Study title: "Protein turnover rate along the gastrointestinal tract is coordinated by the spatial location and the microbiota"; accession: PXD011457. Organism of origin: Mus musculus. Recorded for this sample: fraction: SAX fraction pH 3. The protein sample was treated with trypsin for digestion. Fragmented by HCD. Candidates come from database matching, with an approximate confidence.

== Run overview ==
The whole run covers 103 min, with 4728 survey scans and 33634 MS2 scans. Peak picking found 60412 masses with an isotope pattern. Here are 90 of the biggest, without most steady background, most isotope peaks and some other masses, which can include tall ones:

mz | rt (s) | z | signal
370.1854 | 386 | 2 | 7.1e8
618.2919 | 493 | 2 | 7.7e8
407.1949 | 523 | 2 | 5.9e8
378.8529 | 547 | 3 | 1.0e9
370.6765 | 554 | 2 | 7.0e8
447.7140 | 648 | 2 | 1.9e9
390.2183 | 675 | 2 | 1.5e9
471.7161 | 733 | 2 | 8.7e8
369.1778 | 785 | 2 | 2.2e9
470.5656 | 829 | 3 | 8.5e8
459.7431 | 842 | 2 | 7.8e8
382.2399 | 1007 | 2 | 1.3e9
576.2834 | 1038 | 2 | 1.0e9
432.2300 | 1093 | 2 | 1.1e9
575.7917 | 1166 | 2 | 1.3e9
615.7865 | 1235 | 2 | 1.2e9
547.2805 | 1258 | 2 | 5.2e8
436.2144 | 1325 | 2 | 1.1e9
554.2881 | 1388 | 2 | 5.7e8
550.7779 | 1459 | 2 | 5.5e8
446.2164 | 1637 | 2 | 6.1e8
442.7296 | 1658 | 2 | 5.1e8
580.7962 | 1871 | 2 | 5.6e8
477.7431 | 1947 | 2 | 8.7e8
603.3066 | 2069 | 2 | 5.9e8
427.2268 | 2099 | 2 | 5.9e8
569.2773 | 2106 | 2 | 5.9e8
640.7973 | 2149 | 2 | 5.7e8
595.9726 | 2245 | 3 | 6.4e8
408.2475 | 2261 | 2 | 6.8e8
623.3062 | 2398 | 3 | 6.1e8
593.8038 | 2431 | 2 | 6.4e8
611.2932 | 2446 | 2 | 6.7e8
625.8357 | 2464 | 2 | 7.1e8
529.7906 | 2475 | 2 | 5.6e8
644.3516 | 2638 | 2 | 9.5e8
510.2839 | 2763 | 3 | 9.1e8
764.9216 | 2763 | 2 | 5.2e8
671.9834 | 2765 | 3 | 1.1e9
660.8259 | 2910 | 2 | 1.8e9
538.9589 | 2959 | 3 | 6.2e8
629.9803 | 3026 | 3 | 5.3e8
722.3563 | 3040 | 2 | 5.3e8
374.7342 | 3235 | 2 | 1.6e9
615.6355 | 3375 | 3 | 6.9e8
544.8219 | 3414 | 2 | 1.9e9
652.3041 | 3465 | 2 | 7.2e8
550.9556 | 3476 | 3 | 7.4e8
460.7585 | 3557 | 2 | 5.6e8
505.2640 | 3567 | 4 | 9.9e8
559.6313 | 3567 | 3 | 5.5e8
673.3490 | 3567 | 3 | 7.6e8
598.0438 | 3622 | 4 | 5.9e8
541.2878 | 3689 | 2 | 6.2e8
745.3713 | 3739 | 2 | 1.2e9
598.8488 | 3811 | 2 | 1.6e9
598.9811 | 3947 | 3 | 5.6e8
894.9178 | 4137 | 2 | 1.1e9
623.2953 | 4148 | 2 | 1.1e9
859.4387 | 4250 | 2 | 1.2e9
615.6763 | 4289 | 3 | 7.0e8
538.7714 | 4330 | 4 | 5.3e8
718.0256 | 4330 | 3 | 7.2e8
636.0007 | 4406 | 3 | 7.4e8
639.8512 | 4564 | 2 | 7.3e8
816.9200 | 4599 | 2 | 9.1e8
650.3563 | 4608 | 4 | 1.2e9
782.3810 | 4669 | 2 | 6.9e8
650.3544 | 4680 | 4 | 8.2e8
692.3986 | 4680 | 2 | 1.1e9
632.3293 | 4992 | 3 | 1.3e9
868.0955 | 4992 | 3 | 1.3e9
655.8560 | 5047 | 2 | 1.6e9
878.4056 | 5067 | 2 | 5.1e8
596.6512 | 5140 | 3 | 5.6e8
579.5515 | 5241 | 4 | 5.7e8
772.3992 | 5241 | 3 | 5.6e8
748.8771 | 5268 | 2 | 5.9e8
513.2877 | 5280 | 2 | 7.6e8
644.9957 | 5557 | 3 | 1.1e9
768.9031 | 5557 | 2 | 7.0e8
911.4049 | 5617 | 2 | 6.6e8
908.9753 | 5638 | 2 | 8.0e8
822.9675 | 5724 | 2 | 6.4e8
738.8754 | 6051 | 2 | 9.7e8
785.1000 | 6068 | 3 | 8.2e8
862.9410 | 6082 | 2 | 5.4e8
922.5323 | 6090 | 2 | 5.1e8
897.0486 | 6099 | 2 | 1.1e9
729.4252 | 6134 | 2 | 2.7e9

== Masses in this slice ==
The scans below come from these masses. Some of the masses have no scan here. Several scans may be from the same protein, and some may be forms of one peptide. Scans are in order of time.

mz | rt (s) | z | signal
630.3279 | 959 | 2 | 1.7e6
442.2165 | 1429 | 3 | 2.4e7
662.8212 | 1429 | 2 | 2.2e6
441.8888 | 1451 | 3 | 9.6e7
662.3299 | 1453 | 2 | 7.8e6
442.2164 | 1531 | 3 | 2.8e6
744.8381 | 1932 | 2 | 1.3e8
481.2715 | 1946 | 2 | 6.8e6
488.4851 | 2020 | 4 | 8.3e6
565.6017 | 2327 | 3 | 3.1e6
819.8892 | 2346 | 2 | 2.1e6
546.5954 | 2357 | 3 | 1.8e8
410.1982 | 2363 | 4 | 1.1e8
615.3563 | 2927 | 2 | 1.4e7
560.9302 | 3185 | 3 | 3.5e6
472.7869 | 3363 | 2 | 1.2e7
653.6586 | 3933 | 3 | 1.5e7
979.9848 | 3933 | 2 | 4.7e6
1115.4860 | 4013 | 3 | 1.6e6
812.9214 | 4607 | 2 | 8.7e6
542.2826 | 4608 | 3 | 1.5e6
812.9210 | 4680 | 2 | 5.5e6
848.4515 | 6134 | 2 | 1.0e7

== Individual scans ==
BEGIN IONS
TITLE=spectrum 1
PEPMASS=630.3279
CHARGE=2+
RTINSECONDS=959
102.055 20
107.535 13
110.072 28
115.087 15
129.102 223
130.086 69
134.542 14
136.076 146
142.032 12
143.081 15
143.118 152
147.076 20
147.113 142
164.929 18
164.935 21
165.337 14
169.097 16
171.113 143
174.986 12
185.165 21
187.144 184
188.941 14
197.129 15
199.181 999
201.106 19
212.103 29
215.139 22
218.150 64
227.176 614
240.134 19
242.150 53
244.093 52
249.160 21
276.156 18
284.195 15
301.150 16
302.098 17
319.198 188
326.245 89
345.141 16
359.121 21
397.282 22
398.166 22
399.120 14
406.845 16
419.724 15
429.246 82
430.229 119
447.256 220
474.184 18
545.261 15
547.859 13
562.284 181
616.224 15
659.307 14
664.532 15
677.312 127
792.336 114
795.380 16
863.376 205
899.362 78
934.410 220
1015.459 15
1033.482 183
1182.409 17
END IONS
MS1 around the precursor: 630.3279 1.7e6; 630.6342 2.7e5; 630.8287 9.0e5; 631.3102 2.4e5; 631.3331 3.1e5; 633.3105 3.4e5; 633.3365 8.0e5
Peak annotations:
- internal AA-CO, 115.087
- y1-H2O, 129.102
- y1-NH3, 130.086
- internal AA, 143.081
- internal VA-CO, 143.118
- y1, 147.113
- internal VA, 171.113
- a2, 199.181
- y2, 218.150
- b2, 227.176
- internal VAA, 242.150
- internal N(+0.98)Q, 244.093
- internal IVA, 284.195
- internal QTA, 301.150
- internal ADD, 302.098
- y3, 319.198
- b3, 326.245
- internal N(+0.98)QT, 345.141
- internal DN(+0.98)Q, 359.121
- b4, 397.282
- y4-H2O, 429.246
- y4-NH3, 430.229
- y4, 447.256
- y5-NH3, 545.261
- y5, 562.284
- y6-H2O, 659.307
- y6, 677.312
- y7, 792.336
- y8, 863.376
- y9, 934.410
- y10, 1033.482
Leading candidate: LIVAADDN(+0.98)QTAK - 99%
Protein: Sucrase-isomaltase, intestinal (Sis, F8VQM5)

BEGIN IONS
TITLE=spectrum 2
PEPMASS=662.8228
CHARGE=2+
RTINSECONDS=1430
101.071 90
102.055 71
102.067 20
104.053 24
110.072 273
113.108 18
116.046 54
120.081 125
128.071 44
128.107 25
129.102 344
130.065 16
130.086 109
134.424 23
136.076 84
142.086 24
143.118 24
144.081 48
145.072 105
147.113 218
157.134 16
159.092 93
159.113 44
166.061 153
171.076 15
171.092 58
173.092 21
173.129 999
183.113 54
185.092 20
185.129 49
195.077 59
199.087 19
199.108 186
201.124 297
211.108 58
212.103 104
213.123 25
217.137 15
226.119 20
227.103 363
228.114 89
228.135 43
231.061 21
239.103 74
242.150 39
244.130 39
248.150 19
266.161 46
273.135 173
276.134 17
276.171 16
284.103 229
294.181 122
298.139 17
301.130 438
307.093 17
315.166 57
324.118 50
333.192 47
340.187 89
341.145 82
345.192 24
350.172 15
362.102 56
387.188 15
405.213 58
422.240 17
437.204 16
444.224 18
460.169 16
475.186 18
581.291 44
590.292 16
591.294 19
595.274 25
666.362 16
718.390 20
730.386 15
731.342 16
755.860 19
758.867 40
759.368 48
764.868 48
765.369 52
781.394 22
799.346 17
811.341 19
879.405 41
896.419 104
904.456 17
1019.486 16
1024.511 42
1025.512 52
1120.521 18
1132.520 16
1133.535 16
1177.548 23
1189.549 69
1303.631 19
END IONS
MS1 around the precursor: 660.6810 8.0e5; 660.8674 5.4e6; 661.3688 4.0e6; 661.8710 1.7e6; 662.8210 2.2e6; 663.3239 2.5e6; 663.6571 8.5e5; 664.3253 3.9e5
Peak annotations:
- imm Q, 101.071
- imm M, 104.053
- imm H, 110.072
- imm F, 120.081
- y1-H2O, 129.102
- y1-NH3, 130.086
- imm Y, 136.076
- y1, 147.113
- a2, 273.135
- y2-H2O, 276.171
- y2, 294.181
- b2, 301.130
- internal N(+0.98)DM, 362.102
- y3-NH3, 405.213
- y3, 422.240
- internal N(+0.98)DML, 475.186
- y9++, 581.291
- y5, 666.362
- y6, 781.394
- y7, 896.419
- y8, 1024.511
- y8 13C, 1025.512
Leading candidate: YHKN(+0.98)DMLQFK - 99%
Protein: Sucrase-isomaltase, intestinal (Sis, F8VQM5)

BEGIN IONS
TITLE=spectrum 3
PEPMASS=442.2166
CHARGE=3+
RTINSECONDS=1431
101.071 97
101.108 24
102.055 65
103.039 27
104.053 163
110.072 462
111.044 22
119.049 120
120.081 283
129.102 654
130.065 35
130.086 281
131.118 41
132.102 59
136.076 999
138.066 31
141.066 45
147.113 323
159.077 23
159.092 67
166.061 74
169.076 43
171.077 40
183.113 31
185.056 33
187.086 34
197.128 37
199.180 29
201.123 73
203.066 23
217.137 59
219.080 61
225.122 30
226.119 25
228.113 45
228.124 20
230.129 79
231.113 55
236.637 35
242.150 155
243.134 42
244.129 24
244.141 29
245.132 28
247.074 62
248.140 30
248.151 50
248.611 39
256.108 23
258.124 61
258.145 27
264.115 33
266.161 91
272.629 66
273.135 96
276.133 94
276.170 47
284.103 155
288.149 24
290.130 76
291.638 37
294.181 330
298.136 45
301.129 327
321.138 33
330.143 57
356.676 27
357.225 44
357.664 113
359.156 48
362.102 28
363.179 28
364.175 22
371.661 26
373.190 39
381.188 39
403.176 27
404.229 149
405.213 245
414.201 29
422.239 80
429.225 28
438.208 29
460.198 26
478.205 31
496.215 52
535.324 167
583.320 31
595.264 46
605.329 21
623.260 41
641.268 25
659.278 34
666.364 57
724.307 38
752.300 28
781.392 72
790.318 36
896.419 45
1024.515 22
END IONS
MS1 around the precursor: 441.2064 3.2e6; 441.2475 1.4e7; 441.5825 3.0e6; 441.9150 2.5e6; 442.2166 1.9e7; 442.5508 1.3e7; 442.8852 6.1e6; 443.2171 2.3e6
Same neutral mass as scan 2, in a different charge state and at about the same time. Recurring here: scan 2's b2, y1, y2, y3, y5, y6, y7 and y8.
Peak annotations:
- imm Q, 101.071
- imm K, 101.108
- imm M, 104.053
- imm H, 110.072
- imm F, 120.081
- y1-H2O, 129.102
- y1-NH3, 130.086
- imm Y, 136.076
- y1, 147.113
- internal ML-CO, 217.137
- internal DM-CO, 219.080
- internal LQ, 242.150
- internal KN(+0.98), 244.129
- internal ML, 245.132
- internal DM, 247.074
- internal QF-CO, 248.140
- b4-NH3++, 264.115
- internal HK, 266.161
- b4++, 272.629
- a2, 273.135
- internal QF, 276.133
- y2-H2O, 276.170
- y2, 294.181
- b2, 301.129
- b5-H2O++, 321.138
- b5++, 330.143
- internal KN(+0.98)D, 359.156
- internal N(+0.98)DM, 362.102
- internal MLQ, 373.190
- internal HKN(+0.98), 381.188
- y3-H2O, 404.229
- y3-NH3, 405.213
- y3, 422.239
- b3, 429.225
- internal HKN(+0.98)D, 496.215
- y4, 535.324
- b5-H2O, 641.268
- b5, 659.278
- y5, 666.364
- y6, 781.392
- b6, 790.318
- y7, 896.419
- y8, 1024.515
Leading candidate: YHKN(+0.98)DMLQFK - 99%
Protein: Sucrase-isomaltase, intestinal (Sis, F8VQM5)

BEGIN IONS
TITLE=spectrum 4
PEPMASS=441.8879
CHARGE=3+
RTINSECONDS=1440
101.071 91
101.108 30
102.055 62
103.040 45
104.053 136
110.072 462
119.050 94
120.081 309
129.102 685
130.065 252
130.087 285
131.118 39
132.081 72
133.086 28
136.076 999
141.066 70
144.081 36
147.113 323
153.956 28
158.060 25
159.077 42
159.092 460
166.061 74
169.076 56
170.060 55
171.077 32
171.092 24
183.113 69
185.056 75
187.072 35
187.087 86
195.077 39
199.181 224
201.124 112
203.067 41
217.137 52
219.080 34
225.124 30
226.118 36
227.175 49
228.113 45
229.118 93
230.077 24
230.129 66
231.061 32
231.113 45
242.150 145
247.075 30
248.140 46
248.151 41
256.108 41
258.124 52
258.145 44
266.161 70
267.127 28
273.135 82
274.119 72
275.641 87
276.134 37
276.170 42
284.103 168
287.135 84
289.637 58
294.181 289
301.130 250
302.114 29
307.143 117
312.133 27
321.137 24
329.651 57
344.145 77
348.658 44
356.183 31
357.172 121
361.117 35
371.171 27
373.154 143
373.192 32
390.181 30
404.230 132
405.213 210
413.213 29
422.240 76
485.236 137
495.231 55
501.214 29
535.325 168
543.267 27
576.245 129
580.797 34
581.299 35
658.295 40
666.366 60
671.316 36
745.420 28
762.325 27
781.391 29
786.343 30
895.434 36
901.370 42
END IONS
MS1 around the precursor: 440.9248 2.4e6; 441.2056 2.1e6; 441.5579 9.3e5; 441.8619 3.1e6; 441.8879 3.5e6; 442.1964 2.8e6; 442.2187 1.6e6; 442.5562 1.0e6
Compared with scan 3, this peptide measures about 0.99 Da lighter. Shared peaks include that scan's b2, y1, y2, y3, y4, y5 and y6. Shifted by that mass, divided by the ion's charge: that scan's b5 to 658.295, b5++ to 329.651, y7 to 895.434.
Peak annotations:
- imm Q, 101.071
- imm K, 101.108
- imm M, 104.053
- imm H, 110.072
- imm F, 120.081
- y1-H2O, 129.102
- y1-NH3, 130.087
- imm Y, 136.076
- y1, 147.113
- a2, 273.135
- y2-H2O, 276.170
- y2, 294.181
- b2, 301.130
- b5-NH3++, 321.137
- b5++, 329.651
- internal NDM, 361.117
- internal MLQ, 373.192
- y3-H2O, 404.230
- y3-NH3, 405.213
- y3, 422.240
- internal HKND, 495.231
- y4, 535.325
- b4, 543.267
- y9++, 580.797
- y9++ 13C, 581.299
- b5, 658.295
- y5, 666.366
- y6, 781.391
- y7, 895.434
Leading candidate: YHKNDMLQFK - 99%
Protein: Sucrase-isomaltase, intestinal (Sis, F8VQM5)

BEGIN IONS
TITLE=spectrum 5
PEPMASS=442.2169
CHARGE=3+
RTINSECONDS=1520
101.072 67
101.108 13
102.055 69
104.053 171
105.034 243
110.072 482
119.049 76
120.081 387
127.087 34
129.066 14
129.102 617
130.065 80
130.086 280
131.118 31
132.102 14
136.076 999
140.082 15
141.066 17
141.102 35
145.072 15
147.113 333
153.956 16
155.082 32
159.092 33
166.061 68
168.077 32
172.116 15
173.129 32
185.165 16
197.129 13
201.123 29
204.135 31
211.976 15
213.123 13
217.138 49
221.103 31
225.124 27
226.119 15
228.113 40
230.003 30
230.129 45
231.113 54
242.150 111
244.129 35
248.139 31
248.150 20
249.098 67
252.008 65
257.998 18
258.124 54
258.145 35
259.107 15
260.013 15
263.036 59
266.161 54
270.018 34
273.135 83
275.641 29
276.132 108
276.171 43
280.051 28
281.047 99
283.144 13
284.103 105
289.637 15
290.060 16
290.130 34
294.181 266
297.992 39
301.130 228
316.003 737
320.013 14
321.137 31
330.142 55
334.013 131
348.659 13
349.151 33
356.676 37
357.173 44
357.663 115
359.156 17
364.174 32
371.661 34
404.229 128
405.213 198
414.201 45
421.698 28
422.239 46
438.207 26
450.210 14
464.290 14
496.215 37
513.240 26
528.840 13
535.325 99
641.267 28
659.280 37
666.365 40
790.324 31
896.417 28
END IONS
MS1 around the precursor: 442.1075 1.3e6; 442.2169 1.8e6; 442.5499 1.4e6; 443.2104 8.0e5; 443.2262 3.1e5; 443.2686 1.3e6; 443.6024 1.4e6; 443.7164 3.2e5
Same precursor as scan 3. The peaks in common include that scan's b5++, b6, y1, y2, y3, y4, y5 and y7.
Peak annotations:
- imm Q, 101.072
- imm K, 101.108
- imm M, 104.053
- imm H, 110.072
- imm F, 120.081
- y1-H2O, 129.102
- y1-NH3, 130.086
- imm Y, 136.076
- y1, 147.113
- internal LQ, 242.150
- internal KN(+0.98), 244.129
- internal QF-CO, 248.139
- internal HK, 266.161
- a2, 273.135
- internal QF, 276.132
- y2-H2O, 276.171
- y2, 294.181
- b2, 301.130
- b5-H2O++, 321.137
- b5++, 330.142
- internal KN(+0.98)D, 359.156
- y3-H2O, 404.229
- y3-NH3, 405.213
- y3, 422.239
- internal HKN(+0.98)D, 496.215
- y4, 535.325
- b5-H2O, 641.267
- b5, 659.280
- y5, 666.365
- b6, 790.324
- y7, 896.417
Leading candidate: YHKN(+0.98)DMLQFK - 95%
Protein: Sucrase-isomaltase, intestinal (Sis, F8VQM5)

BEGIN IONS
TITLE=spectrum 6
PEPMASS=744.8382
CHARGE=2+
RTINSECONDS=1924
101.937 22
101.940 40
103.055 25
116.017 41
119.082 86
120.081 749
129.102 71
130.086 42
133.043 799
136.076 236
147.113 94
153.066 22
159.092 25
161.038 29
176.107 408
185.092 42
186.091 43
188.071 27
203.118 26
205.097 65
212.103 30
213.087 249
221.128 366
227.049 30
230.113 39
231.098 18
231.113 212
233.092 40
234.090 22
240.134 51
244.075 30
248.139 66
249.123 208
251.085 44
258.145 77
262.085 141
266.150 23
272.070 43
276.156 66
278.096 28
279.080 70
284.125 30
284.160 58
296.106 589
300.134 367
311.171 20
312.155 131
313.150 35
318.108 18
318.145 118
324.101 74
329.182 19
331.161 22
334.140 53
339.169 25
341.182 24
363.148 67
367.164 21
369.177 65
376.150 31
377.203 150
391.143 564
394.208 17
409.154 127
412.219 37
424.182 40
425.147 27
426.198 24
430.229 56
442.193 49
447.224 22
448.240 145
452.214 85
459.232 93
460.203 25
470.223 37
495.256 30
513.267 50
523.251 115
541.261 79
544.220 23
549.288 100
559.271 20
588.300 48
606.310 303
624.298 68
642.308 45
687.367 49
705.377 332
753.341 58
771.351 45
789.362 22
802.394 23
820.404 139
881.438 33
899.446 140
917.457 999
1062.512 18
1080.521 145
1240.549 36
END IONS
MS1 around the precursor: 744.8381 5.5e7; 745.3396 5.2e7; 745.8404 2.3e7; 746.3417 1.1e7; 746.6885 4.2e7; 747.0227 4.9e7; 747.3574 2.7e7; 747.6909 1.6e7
Peak annotations:
- imm F, 120.081
- y1-H2O, 129.102
- y1-NH3, 130.086
- imm C(cam), 133.043
- imm Y, 136.076
- y1, 147.113
- internal PD-CO, 185.092
- internal GTA-H2O, 212.103
- internal PD, 213.087
- a2, 221.128
- internal GTA, 230.113
- internal TE, 231.098
- b2-H2O, 231.113
- internal TC(+57.02)-CO, 234.090
- internal TC(+57.02)-H2O, 244.075
- b2, 249.123
- y2-H2O, 258.145
- internal TC(+57.02), 262.085
- y2, 276.156
- internal C(+57.02)Y-CO, 296.106
- internal PDV, 312.155
- internal C(+57.02)Y, 324.101
- internal VGTA, 329.182
- internal GTAT, 331.161
- internal PDVG, 369.177
- internal YPD, 376.150
- y3, 377.203
- b3-H2O, 391.143
- b3, 409.154
- internal TC(+57.02)Y, 425.147
- y4-H2O, 430.229
- y4, 448.240
- y9++, 459.232
- internal PDVGT, 470.223
- internal PDVGTA, 541.261
- y5, 549.288
- y6-H2O, 588.300
- y6, 606.310
- y7-H2O, 687.367
- y7, 705.377
- y8-H2O, 802.394
- y8, 820.404
- y9-H2O, 899.446
- y9, 917.457
- y10-H2O, 1062.512
- y10, 1080.521
- y11, 1240.549
Leading candidate: FTC(+57.02)YPDVGTATEK - 99%
Protein: Sucrase-isomaltase, intestinal (Sis, F8VQM5)

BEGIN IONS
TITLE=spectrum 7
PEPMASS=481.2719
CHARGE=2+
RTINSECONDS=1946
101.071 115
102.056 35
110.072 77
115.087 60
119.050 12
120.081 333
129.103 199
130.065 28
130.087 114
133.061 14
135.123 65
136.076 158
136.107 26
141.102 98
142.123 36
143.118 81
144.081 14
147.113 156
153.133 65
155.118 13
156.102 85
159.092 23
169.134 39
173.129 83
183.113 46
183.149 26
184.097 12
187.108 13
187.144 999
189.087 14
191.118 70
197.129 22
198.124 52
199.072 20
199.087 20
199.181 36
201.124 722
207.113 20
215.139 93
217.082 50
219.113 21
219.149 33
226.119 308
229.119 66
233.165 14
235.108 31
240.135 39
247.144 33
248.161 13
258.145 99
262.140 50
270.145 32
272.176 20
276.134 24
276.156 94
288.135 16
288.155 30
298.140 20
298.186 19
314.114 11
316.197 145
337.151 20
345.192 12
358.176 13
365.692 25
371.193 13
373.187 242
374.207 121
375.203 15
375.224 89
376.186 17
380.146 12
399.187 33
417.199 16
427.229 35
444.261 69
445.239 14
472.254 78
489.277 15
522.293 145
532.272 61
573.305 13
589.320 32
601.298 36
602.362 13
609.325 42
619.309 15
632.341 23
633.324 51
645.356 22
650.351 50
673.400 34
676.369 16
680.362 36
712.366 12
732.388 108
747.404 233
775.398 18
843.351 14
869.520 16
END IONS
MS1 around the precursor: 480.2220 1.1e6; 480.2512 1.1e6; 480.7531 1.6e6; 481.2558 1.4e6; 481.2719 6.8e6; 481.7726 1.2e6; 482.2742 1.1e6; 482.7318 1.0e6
Peak annotations:
- imm Q, 101.071
- imm E, 102.056
- imm F, 120.081
- y1-H2O, 129.103
- y1-NH3, 130.087
- y1, 147.113
- a2, 187.144
- b2-H2O, 197.129
- b2, 215.139
- y2-H2O, 258.145
- y2, 276.156
- internal FVE-H2O, 358.176
- y6-NH3++, 365.692
- internal PQF, 373.187
- y6++, 374.207
- internal QFV, 375.203
- y3, 375.224
- internal FVE, 376.186
- internal PQFV, 472.254
- y4, 522.293
- internal PQFVE, 601.298
- y5-H2O, 632.341
- y5-NH3, 633.324
- y5, 650.351
- y6, 747.404
Leading candidate: TLPQFVEK - 99%
Protein: Sucrase-isomaltase, intestinal (Sis, F8VQM5)

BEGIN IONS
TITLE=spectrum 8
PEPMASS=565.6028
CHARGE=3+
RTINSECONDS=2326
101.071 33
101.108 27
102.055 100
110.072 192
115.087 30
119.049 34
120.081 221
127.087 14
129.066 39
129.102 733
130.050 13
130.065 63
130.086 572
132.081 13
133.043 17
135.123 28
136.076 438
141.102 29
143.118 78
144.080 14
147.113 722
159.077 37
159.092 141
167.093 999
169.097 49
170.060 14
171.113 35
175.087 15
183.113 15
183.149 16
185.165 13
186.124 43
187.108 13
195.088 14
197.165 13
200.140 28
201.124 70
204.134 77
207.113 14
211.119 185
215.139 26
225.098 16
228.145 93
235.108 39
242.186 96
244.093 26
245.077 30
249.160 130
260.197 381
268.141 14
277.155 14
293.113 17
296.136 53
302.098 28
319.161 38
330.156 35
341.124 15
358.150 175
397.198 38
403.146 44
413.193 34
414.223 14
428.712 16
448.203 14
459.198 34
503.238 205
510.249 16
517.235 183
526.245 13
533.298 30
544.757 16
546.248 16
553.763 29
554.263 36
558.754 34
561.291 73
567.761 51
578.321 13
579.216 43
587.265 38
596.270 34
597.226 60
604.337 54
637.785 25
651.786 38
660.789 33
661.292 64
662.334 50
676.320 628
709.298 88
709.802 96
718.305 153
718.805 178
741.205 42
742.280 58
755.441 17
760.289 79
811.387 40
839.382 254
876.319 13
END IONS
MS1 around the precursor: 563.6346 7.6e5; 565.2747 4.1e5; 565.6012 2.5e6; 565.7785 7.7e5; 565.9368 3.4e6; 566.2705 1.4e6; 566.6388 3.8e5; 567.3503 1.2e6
Peak annotations:
- imm K, 101.108
- imm E, 102.055
- imm H, 110.072
- imm F, 120.081
- y1-H2O, 129.102
- y1-NH3, 130.086
- imm Y, 136.076
- y1, 147.113
- internal TG, 159.077
- imm W, 159.092
- b2-NH3, 211.119
- b2, 228.145
- y2-H2O, 242.186
- internal ED, 245.077
- y2, 260.197
- internal H(+57.02)T-CO, 268.141
- internal H(+57.02)T, 296.136
- internal GED, 302.098
- internal YH(+57.02)-CO, 330.156
- internal YH(+57.02), 358.150
- b3-NH3, 397.198
- internal TGED, 403.146
- b3, 414.223
- y7++, 428.712
- internal YH(+57.02)T, 459.198
- b7++, 517.235
- a4, 533.298
- b8-H2O++, 558.754
- b4, 561.291
- b8++, 567.761
- b9-H2O++, 587.265
- b9++, 596.270
- b10-H2O++, 651.786
- b10++, 660.789
- y6, 662.334
- b5, 676.320
- b11-H2O++, 709.298
- b11-H2O++ 13C, 709.802
- b11++, 718.305
- b11++ 13C, 718.805
- a6, 811.387
- b6, 839.382
Leading candidate: ARWFDYH(+57.02)TGEDIK - 90%
Protein: Sucrase-isomaltase, intestinal (Sis, F8VQM5)

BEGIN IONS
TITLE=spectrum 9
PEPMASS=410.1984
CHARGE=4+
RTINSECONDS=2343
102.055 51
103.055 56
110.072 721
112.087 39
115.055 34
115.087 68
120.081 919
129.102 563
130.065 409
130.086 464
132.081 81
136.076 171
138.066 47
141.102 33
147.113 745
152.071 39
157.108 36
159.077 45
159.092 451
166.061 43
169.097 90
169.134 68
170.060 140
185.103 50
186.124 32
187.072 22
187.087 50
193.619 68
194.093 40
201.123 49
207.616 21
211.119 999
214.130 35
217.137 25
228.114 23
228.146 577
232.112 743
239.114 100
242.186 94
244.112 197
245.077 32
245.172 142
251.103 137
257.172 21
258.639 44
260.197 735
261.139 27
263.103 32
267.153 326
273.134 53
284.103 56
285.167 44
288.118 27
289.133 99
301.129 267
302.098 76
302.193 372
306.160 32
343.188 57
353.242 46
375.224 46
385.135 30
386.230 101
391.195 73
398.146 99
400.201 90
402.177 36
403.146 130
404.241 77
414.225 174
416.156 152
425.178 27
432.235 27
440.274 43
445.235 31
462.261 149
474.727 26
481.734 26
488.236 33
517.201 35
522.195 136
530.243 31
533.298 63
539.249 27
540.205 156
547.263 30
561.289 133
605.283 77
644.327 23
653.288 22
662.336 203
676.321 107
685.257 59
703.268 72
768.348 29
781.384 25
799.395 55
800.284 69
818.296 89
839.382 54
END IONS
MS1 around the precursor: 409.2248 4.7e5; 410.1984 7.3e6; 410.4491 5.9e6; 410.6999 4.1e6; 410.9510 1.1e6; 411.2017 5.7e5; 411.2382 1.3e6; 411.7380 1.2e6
Compared with scan 8, this peptide measures about 57.02 Da lighter. Recurring here: scan 8's b2, b3, b4, b5, b6, y1, y2 and y6. Moved by the same mass, divided by the ion's charge: scan 8's b8++ to 539.249, y7++ to 400.201.
Peak annotations:
- imm E, 102.055
- imm H, 110.072
- imm R-NH3, 112.087
- imm F, 120.081
- y1-H2O, 129.102
- y1-NH3, 130.086
- imm Y, 136.076
- y1, 147.113
- internal TG, 159.077
- imm W, 159.092
- internal GE, 187.072
- b3++, 207.616
- b2-NH3, 211.119
- b2, 228.146
- internal HT, 239.114
- y2-H2O, 242.186
- internal ED, 245.077
- y2, 260.197
- internal FD, 263.103
- internal YH-CO, 273.134
- internal TGE, 288.118
- internal YH, 301.129
- internal GED, 302.098
- internal RW, 343.188
- y3, 375.224
- a3, 386.230
- y7-H2O++, 391.195
- y7++, 400.201
- internal YHT, 402.177
- internal TGED, 403.146
- b3, 414.225
- internal DYH, 416.156
- internal HTGE, 425.178
- y8++, 481.734
- internal DYHT, 517.201
- b8-H2O++, 530.243
- a4, 533.298
- b8++, 539.249
- b4, 561.289
- internal RWFD, 605.283
- y6-H2O, 644.327
- y6, 662.336
- b5, 676.321
- y7-H2O, 781.384
- y7, 799.395
- b6, 839.382
Leading candidate: ARWFDYHTGEDIK - 99%
Protein: Sucrase-isomaltase, intestinal (Sis, F8VQM5)

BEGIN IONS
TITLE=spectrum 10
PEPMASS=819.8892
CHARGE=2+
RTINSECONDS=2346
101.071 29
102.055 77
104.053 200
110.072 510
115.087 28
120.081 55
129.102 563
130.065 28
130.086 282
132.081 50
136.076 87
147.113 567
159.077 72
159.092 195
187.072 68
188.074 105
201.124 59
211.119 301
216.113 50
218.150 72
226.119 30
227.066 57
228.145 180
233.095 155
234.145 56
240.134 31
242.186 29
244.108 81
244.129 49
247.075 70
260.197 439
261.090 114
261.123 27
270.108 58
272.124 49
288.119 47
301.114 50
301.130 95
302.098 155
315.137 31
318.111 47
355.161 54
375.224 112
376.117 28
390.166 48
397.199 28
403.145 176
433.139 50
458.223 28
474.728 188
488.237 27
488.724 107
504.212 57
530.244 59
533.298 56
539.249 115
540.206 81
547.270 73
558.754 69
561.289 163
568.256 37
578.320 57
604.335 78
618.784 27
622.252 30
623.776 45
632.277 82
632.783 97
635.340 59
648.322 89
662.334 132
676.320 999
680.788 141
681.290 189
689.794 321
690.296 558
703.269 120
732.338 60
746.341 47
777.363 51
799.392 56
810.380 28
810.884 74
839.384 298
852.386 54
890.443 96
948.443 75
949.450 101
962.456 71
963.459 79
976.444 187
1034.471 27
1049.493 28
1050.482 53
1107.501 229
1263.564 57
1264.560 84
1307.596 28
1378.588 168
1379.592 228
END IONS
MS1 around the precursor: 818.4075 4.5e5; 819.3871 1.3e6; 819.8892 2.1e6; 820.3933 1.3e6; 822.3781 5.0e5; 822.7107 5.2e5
Peak annotations:
- imm E, 102.055
- imm H, 110.072
- imm F, 120.081
- y1-H2O, 129.102
- y1-NH3, 130.086
- imm Y, 136.076
- y1, 147.113
- internal TG, 159.077
- imm W, 159.092
- internal GE, 187.072
- b2-NH3, 211.119
- b2, 228.145
- y2-H2O, 242.186
- y2, 260.197
- internal TGE-H2O, 270.108
- internal TGE, 288.119
- internal YH, 301.130
- internal GED, 302.098
- y3, 375.224
- b3-NH3, 397.199
- internal TGED, 403.145
- b7++, 488.724
- b8-H2O++, 530.244
- a4, 533.298
- b8++, 539.249
- b9-H2O++, 558.754
- b4, 561.289
- b10++, 632.277
- b10++ 13C, 632.783
- a5, 648.322
- y6, 662.334
- b5, 676.320
- b11-H2O++, 680.788
- b11-H2O++ 13C, 681.290
- b11++, 689.794
- b11++ 13C, 690.296
- b12++, 746.341
- y7, 799.392
- p-H2O++, 810.380
- p-NH3++, 810.884
- b6, 839.384
- a7, 948.443
- a7 13C, 949.450
- y8, 962.456
- y8 13C, 963.459
- b7, 976.444
- b10, 1263.564
- b10 13C, 1264.560
- b11, 1378.588
- b11 13C, 1379.592
Leading candidate: ARWFDYHTGEDIK at M+1 - 99%
Protein: Sucrase-isomaltase, intestinal (Sis, F8VQM5)

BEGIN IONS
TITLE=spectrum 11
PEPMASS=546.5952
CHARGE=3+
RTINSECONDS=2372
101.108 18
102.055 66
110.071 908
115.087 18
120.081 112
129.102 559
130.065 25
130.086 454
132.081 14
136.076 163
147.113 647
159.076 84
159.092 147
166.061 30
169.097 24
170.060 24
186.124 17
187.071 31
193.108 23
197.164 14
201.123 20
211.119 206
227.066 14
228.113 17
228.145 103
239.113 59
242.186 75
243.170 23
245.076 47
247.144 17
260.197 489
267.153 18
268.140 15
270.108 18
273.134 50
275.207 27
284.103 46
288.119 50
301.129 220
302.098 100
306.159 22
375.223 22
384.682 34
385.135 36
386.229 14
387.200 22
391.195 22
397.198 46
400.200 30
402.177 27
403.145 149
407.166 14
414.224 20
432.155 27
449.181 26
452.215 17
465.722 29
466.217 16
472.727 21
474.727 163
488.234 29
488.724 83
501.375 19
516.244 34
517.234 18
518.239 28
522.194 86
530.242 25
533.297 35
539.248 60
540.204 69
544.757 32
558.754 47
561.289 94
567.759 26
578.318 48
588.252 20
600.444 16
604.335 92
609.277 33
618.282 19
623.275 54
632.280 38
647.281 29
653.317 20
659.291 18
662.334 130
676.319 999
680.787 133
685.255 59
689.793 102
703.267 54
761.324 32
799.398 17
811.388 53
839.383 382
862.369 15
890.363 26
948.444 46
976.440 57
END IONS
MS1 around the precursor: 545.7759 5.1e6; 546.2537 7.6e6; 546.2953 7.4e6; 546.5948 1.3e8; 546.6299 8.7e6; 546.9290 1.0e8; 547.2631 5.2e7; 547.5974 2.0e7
The same neutral mass as scan 9, in a different charge state and at about the same time. The peaks in common include scan 9's b6, b8++, y1, y2, y3, y6, y7 and y7++.
Peak annotations:
- imm K, 101.108
- imm E, 102.055
- imm H, 110.071
- imm F, 120.081
- y1-H2O, 129.102
- y1-NH3, 130.086
- imm Y, 136.076
- y1, 147.113
- internal TG, 159.076
- imm W, 159.092
- internal GE, 187.071
- b2-NH3, 211.119
- internal ED-H2O, 227.066
- b2, 228.145
- internal HT, 239.113
- y2-H2O, 242.186
- y2-NH3, 243.170
- internal ED, 245.076
- y2, 260.197
- internal TGE-H2O, 270.108
- internal YH-CO, 273.134
- internal TGE, 288.119
- internal YH, 301.129
- internal GED, 302.098
- y3, 375.223
- a3, 386.229
- y7-H2O++, 391.195
- b3-NH3, 397.198
- y7++, 400.200
- internal YHT, 402.177
- internal TGED, 403.145
- b3, 414.224
- internal WFD, 449.181
- y8-H2O++, 472.727
- b7++, 488.724
- b8-H2O++, 530.242
- a4, 533.297
- b8++, 539.248
- b9-H2O++, 558.754
- b4, 561.289
- b9++, 567.759
- b10-H2O++, 623.275
- b10++, 632.280
- b5-NH3, 659.291
- y6, 662.334
- b5, 676.319
- b11-H2O++, 680.787
- b11++, 689.793
- y7, 799.398
- a6, 811.388
- b6, 839.383
- a7, 948.444
- b7, 976.440
Leading candidate: ARWFDYHTGEDIK - 99%
Protein: Sucrase-isomaltase, intestinal (Sis, F8VQM5)
Likely co-fragmented peptide: RTEMENEFVLIKK, charge 3, m/z 546.30; its peaks: y2 275.207, b3 387.200, y4 501.375, b4 518.239, y5 600.444, b5 647.281, b6 761.324, b7 890.363

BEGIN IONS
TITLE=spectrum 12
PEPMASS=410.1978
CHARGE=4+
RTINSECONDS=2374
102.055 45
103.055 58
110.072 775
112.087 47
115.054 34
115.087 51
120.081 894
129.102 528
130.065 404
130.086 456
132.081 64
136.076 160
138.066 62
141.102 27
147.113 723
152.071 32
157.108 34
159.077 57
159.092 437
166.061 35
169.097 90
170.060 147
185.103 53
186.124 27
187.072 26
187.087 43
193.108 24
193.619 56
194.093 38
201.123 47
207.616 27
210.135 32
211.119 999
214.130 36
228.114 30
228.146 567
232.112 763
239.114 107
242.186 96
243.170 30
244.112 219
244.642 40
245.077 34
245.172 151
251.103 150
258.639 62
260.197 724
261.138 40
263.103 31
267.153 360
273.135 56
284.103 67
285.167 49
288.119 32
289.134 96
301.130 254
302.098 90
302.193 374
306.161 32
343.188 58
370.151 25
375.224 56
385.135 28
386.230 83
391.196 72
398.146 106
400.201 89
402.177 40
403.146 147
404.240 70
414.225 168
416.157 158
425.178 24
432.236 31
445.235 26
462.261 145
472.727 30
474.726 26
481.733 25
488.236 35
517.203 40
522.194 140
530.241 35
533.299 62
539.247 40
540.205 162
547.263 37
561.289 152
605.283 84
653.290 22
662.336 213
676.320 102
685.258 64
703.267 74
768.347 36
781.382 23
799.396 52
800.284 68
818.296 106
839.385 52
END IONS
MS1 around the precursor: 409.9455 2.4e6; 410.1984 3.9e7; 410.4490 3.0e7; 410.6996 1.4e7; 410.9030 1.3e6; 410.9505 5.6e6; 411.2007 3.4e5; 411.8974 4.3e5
The same neutral mass as scan 11, at another charge and at about the same time. Shared peaks include that scan's b6, b8++, y1, y2, y3, y6, y7 and y7++.
Peak annotations:
- imm E, 102.055
- imm H, 110.072
- imm R-NH3, 112.087
- imm F, 120.081
- y1-H2O, 129.102
- y1-NH3, 130.086
- imm Y, 136.076
- y1, 147.113
- internal TG, 159.077
- imm W, 159.092
- internal GE, 187.072
- b3++, 207.616
- b2-H2O, 210.135
- b2-NH3, 211.119
- b2, 228.146
- internal HT, 239.114
- y2-H2O, 242.186
- y2-NH3, 243.170
- internal ED, 245.077
- y2, 260.197
- internal FD, 263.103
- internal YH-CO, 273.135
- internal TGE, 288.119
- internal YH, 301.130
- internal GED, 302.098
- internal RW, 343.188
- y3, 375.224
- a3, 386.230
- y7-H2O++, 391.196
- y7++, 400.201
- internal YHT, 402.177
- internal TGED, 403.146
- b3, 414.225
- internal DYH, 416.157
- internal HTGE, 425.178
- y8-H2O++, 472.727
- y8++, 481.733
- internal DYHT, 517.203
- b8-H2O++, 530.241
- a4, 533.299
- b8++, 539.247
- b4, 561.289
- internal RWFD, 605.283
- y6, 662.336
- b5, 676.320
- y7-H2O, 781.382
- y7, 799.396
- b6, 839.385
Leading candidate: ARWFDYHTGEDIK - 99%
Protein: Sucrase-isomaltase, intestinal (Sis, F8VQM5)

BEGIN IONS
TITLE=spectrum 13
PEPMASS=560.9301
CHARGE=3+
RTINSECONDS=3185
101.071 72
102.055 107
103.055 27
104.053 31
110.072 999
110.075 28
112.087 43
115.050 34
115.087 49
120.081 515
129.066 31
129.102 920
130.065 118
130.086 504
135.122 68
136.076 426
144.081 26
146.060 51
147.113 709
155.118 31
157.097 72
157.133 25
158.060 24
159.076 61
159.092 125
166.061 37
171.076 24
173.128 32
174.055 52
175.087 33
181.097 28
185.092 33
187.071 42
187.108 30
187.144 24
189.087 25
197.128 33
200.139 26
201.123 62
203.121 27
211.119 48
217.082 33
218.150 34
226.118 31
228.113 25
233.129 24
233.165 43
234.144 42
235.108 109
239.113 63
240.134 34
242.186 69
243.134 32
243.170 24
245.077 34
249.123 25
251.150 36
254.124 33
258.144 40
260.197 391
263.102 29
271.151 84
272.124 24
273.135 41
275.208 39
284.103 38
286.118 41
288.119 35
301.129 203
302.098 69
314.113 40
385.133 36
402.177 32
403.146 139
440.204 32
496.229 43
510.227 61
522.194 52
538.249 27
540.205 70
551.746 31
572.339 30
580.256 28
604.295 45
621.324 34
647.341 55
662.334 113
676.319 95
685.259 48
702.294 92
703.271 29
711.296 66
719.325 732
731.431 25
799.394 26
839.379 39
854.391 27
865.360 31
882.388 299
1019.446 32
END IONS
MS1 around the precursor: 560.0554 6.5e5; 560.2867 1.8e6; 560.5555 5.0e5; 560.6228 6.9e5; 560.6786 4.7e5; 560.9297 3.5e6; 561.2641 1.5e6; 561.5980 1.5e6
Against scan 8, this peptide measures about 14.02 Da lighter. Shared peaks include that scan's y1, y2 and y6. Moved by the same mass, divided by the ion's charge: that scan's b7++ to 510.227, b11++ to 711.296.
Peak annotations:
- imm E, 102.055
- imm H, 110.072
- imm R-NH3, 112.087
- b1, 115.050
- imm F, 120.081
- y1-H2O, 129.102
- y1-NH3, 130.086
- imm Y, 136.076
- y1, 147.113
- internal TG, 159.076
- imm W, 159.092
- internal GE, 187.071
- internal HT-CO, 211.119
- internal ED-CO, 217.082
- internal FD-CO, 235.108
- internal HT, 239.113
- y2-H2O, 242.186
- y2-NH3, 243.170
- internal ED, 245.077
- b2-NH3, 254.124
- y2, 260.197
- internal FD, 263.102
- b2, 271.151
- internal YH-CO, 273.135
- internal TGE, 288.119
- internal YH, 301.129
- internal GED, 302.098
- internal YHT, 402.177
- internal TGED, 403.146
- b3-NH3, 440.204
- b7++, 510.227
- b8-H2O++, 551.746
- b9-H2O++, 580.256
- b4, 604.295
- y6, 662.334
- b5-NH3, 702.294
- b11++, 711.296
- b5, 719.325
- y7, 799.394
- a6, 854.391
- b6-NH3, 865.360
- b6, 882.388
- b7, 1019.446
Leading candidate: (+43.01)-ARWFDYHTGEDIK - 70%
Protein: Sucrase-isomaltase, intestinal (Sis, F8VQM5), if the peptide is right

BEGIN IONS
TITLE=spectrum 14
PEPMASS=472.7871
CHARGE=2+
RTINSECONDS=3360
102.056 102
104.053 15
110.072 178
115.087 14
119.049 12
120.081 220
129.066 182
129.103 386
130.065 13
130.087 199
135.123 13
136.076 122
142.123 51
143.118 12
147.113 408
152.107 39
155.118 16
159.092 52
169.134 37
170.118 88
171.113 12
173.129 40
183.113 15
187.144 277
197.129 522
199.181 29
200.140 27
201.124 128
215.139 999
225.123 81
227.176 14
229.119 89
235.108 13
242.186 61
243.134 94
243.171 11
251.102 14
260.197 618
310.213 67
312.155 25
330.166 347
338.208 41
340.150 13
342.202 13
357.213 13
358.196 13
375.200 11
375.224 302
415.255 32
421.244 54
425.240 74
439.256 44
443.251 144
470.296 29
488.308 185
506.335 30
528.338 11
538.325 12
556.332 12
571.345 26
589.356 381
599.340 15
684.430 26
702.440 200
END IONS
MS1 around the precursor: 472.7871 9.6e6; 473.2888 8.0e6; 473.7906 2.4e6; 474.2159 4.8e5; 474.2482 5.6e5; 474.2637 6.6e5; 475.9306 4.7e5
Peak annotations:
- a1, 102.056
- y1-H2O, 129.103
- y1-NH3, 130.087
- y1, 147.113
- internal IL-CO, 199.181
- internal ID-CO, 201.124
- a2, 215.139
- b2-H2O, 225.123
- internal IL, 227.176
- internal ID, 229.119
- y2-H2O, 242.186
- b2, 243.134
- y2-NH3, 243.171
- y2, 260.197
- internal TID-H2O, 312.155
- internal TID, 330.166
- b3-H2O, 338.208
- internal IDL, 342.202
- y3-H2O, 357.213
- y3-NH3, 358.196
- y3, 375.224
- b4-H2O, 439.256
- internal LTID, 443.251
- y4-H2O, 470.296
- y4, 488.308
- y5-H2O, 571.345
- y5, 589.356
- y6-H2O, 684.430
- y6, 702.440
Leading candidate: EILTIDLK - 99%
Protein: Sucrase-isomaltase, intestinal (Sis, F8VQM5)

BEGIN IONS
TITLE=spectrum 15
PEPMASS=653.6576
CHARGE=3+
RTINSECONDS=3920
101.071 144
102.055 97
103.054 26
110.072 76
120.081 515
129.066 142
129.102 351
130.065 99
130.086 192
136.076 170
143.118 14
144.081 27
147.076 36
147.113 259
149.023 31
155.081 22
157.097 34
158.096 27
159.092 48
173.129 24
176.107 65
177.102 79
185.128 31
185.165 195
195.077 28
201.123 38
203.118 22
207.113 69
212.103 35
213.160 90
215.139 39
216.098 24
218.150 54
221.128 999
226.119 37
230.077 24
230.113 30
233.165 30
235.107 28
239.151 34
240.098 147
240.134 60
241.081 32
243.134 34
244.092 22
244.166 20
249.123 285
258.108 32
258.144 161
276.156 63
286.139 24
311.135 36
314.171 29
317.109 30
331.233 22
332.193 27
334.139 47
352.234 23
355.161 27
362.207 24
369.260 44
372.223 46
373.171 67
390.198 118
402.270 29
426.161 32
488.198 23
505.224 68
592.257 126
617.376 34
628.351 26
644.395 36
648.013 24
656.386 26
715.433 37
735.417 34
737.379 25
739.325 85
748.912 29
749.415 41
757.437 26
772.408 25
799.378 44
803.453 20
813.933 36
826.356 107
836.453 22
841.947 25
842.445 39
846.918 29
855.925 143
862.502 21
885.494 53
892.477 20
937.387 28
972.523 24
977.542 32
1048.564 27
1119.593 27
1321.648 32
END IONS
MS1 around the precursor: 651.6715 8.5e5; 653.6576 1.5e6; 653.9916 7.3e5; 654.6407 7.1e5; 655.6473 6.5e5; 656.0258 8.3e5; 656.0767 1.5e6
Peak annotations:
- imm Q, 101.071
- imm E, 102.055
- imm F, 120.081
- y1-H2O, 129.102
- y1-NH3, 130.086
- y1, 147.113
- imm W, 159.092
- internal IV-CO, 185.165
- internal SF-CO, 207.113
- internal TQ-H2O, 212.103
- internal IV, 213.160
- internal QS, 216.098
- a2, 221.128
- internal DN, 230.077
- internal TQ, 230.113
- internal SF, 235.107
- internal NE, 244.092
- b2, 249.123
- y2-H2O, 258.144
- y2, 276.156
- internal SDN, 317.109
- b3, 362.207
- internal IVR, 369.260
- y3-NH3, 373.171
- y3, 390.198
- y4-NH3, 488.198
- y4, 505.224
- y5, 592.257
- b5, 617.376
- y6, 739.325
- y13++, 799.378
- b6, 803.453
- y7, 826.356
- y14-H2O++, 846.918
- y14++, 855.925
- y8-NH3, 937.387
Leading candidate: TFIVRWTTQSFSDNEK - 99%
Protein: Sucrase-isomaltase, intestinal (Sis, F8VQM5)

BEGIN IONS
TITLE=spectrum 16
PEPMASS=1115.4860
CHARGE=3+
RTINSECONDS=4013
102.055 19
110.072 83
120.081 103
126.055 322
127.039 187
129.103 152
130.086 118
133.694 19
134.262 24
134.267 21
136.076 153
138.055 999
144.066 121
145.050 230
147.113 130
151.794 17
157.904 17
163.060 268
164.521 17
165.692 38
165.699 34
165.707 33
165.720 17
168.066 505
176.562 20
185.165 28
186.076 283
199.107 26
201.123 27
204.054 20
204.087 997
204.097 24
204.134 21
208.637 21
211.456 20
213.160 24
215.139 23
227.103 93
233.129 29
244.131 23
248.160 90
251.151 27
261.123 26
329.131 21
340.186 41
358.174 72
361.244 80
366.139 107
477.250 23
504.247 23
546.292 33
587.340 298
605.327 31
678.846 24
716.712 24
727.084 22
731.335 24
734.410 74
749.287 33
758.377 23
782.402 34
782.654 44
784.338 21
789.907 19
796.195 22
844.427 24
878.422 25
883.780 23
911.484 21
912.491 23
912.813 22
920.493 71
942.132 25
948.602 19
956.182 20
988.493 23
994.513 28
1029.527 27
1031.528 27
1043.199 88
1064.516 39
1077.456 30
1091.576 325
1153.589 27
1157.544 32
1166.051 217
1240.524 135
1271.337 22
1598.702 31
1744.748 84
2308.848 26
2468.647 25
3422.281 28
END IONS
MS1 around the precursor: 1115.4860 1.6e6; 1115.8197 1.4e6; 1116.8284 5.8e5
Peak annotations:
- imm E, 102.055
- imm F, 120.081
- y1-H2O, 129.103
- y1-NH3, 130.086
- imm Y, 136.076
- oxonium HexNAc fragment, 138.055
- oxonium HexNAc fragment, 144.066
- y1, 147.113
- oxonium HexNAc-2H2O, 168.066
- oxonium HexNAc-H2O, 186.076
- internal PE-CO, 199.107
- oxonium HexNAc, 204.087
- internal TL, 215.139
- internal PE, 227.103
- internal YP-CO, 233.129
- y2, 248.160
- internal YP, 261.123
- internal PEL, 340.186
- internal YPP, 358.174
- y3, 361.244
- oxonium HexHexNAc, 366.139
- y9++, 546.292
- y5, 587.340
- internal PPYFPE, 731.335
- y6, 734.410
- Y0++, 1064.516
- y9, 1091.576
- Y1++, 1166.051
Leading candidate: C(+57.02)RN(+1216.42)DTLNYPPYFPELTK - 90%
Protein: Sucrase-isomaltase, intestinal (Sis, F8VQM5)

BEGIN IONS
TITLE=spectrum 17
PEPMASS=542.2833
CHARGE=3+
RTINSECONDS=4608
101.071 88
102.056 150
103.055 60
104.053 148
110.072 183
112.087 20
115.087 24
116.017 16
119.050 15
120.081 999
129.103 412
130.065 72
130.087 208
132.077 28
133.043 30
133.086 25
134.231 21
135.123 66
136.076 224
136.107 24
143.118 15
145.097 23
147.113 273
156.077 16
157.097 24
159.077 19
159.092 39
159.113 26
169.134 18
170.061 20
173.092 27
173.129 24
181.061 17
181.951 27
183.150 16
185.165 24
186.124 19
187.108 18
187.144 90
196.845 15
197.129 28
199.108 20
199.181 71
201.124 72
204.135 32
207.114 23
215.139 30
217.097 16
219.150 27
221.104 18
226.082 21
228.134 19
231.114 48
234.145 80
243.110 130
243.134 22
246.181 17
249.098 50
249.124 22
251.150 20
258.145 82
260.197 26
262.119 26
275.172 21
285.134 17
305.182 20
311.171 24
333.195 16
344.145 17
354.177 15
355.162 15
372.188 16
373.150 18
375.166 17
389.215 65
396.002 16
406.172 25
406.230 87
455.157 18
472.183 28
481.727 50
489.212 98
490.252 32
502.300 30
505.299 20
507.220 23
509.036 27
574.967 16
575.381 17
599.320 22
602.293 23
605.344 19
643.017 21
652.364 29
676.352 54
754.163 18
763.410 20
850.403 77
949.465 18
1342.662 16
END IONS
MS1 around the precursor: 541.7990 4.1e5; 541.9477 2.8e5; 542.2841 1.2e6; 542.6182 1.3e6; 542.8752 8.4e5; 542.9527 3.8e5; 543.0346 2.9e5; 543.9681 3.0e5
Peak annotations:
- imm Q, 101.071
- imm E, 102.056
- imm F, 120.081
- y1-H2O, 129.103
- y1-NH3, 130.087
- imm Y, 136.076
- y1, 147.113
- internal TL-CO, 187.144
- internal TL-H2O, 197.129
- internal TL, 215.139
- b2-NH3, 226.082
- internal NL, 228.134
- b2, 243.110
- internal IE, 243.134
- y2-NH3, 258.145
- internal FN, 262.119
- y2, 275.172
- y3-NH3, 372.188
- y3, 389.215
- b3, 406.172
- b4-H2O, 489.212
- y4, 502.300
- b4, 507.220
- y5-NH3, 599.320
- b5-H2O, 602.293
- y6, 763.410
Leading candidate: NQYTLIEFNLNQK - 99%
Protein: Sucrase-isomaltase, intestinal (Sis, F8VQM5)

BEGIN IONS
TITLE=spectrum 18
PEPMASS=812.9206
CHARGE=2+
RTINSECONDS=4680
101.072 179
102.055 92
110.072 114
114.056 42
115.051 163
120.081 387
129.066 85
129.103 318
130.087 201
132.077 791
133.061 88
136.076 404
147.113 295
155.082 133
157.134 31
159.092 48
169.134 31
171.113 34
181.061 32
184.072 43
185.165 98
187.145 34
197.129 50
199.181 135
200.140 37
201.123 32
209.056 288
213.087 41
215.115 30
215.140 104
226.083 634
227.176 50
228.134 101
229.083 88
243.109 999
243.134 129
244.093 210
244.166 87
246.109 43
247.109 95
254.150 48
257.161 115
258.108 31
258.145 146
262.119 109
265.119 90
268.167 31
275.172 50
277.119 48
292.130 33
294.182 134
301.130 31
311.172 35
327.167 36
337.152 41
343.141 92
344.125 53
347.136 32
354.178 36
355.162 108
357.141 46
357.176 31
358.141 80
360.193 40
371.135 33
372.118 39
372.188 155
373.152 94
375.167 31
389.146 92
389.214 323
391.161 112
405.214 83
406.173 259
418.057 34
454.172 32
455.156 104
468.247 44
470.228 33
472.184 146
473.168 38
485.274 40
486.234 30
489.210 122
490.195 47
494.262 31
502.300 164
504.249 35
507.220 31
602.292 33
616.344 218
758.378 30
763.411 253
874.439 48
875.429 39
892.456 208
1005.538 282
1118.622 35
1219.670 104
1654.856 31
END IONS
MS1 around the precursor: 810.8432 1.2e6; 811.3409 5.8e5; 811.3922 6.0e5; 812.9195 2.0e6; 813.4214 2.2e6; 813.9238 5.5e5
The same neutral mass as scan 17, at another charge. The peaks in common include that scan's b2, b3, b4, y1, y2, y3, y4 and y6.
Peak annotations:
- imm Q, 101.072
- imm E, 102.055
- imm F, 120.081
- y1-H2O, 129.103
- y1-NH3, 130.087
- imm Y, 136.076
- y1, 147.113
- internal TL-CO, 187.145
- internal TL-H2O, 197.129
- internal LI-CO, 199.181
- internal NL-CO, 200.140
- a2, 215.115
- internal TL, 215.140
- b2-NH3, 226.083
- internal LI, 227.176
- internal NL, 228.134
- b2, 243.109
- internal IE, 243.134
- internal YT-H2O, 247.109
- y2-H2O, 257.161
- y2-NH3, 258.145
- internal FN, 262.119
- internal YT, 265.119
- y2, 275.172
- internal EF, 277.119
- internal QY, 292.130
- y3-NH3, 372.188
- internal EFN-H2O, 373.152
- b3-NH3, 389.146
- y3, 389.214
- internal EFN, 391.161
- b3, 406.173
- y4-NH3, 485.274
- b4-H2O, 489.210
- b4-NH3, 490.195
- y8-H2O++, 494.262
- y4, 502.300
- internal IEFN, 504.249
- b4, 507.220
- b5-H2O, 602.292
- y5, 616.344
- y6, 763.411
- y7-H2O, 874.439
- y7-NH3, 875.429
- y7, 892.456
- y8, 1005.538
- y9, 1118.622
- y10, 1219.670
Leading candidate: NQYTLIEFNLNQK - 99%
Protein: Sucrase-isomaltase, intestinal (Sis, F8VQM5)

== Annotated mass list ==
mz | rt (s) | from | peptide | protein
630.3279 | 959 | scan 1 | LIVAADDN(+0.98)QTAK | Sis
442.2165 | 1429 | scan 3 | YHKN(+0.98)DMLQFK | Sis
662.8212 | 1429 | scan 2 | YHKN(+0.98)DMLQFK | Sis
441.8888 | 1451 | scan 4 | YHKNDMLQFK | Sis
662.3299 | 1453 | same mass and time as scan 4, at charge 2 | YHKNDMLQFK | Sis
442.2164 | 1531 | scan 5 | YHKN(+0.98)DMLQFK | Sis
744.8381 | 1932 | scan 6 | FTC(+57.02)YPDVGTATEK | Sis
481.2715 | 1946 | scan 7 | TLPQFVEK | Sis
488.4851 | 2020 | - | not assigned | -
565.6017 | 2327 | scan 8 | ARWFDYH(+57.02)TGEDIK | Sis
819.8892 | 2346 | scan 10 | ARWFDYHTGEDIK at M+1 | Sis
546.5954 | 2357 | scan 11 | ARWFDYHTGEDIK | Sis
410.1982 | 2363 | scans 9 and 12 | ARWFDYHTGEDIK | Sis
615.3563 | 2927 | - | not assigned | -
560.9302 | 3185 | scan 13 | (+43.01)-ARWFDYHTGEDIK (uncertain) | Sis, if the peptide is right
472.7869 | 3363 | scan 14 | EILTIDLK | Sis
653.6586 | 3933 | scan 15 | TFIVRWTTQSFSDNEK | Sis
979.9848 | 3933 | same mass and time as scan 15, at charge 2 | TFIVRWTTQSFSDNEK | Sis
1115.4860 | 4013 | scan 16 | C(+57.02)RN(+1216.42)DTLNYPPYFPELTK | Sis
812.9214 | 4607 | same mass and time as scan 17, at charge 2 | NQYTLIEFNLNQK | Sis
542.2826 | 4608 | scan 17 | NQYTLIEFNLNQK | Sis
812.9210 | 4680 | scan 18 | NQYTLIEFNLNQK | Sis
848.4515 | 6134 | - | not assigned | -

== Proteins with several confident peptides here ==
- Scans 1, 2, 3, 4, 5, 6, 7, 8, 9, 10, 11, 12, 14, 15, 16, 17 and 18: 9 peptides of Sucrase-isomaltase, intestinal (Sis, F8VQM5). These scans cover residues 916-944, 1015-1024, 1268-1275, 1401-1417, 1645-1657, 1701-1712, 1729-1741 and 1796-1803 of its 1818 residues. Scan 13 may belong here too.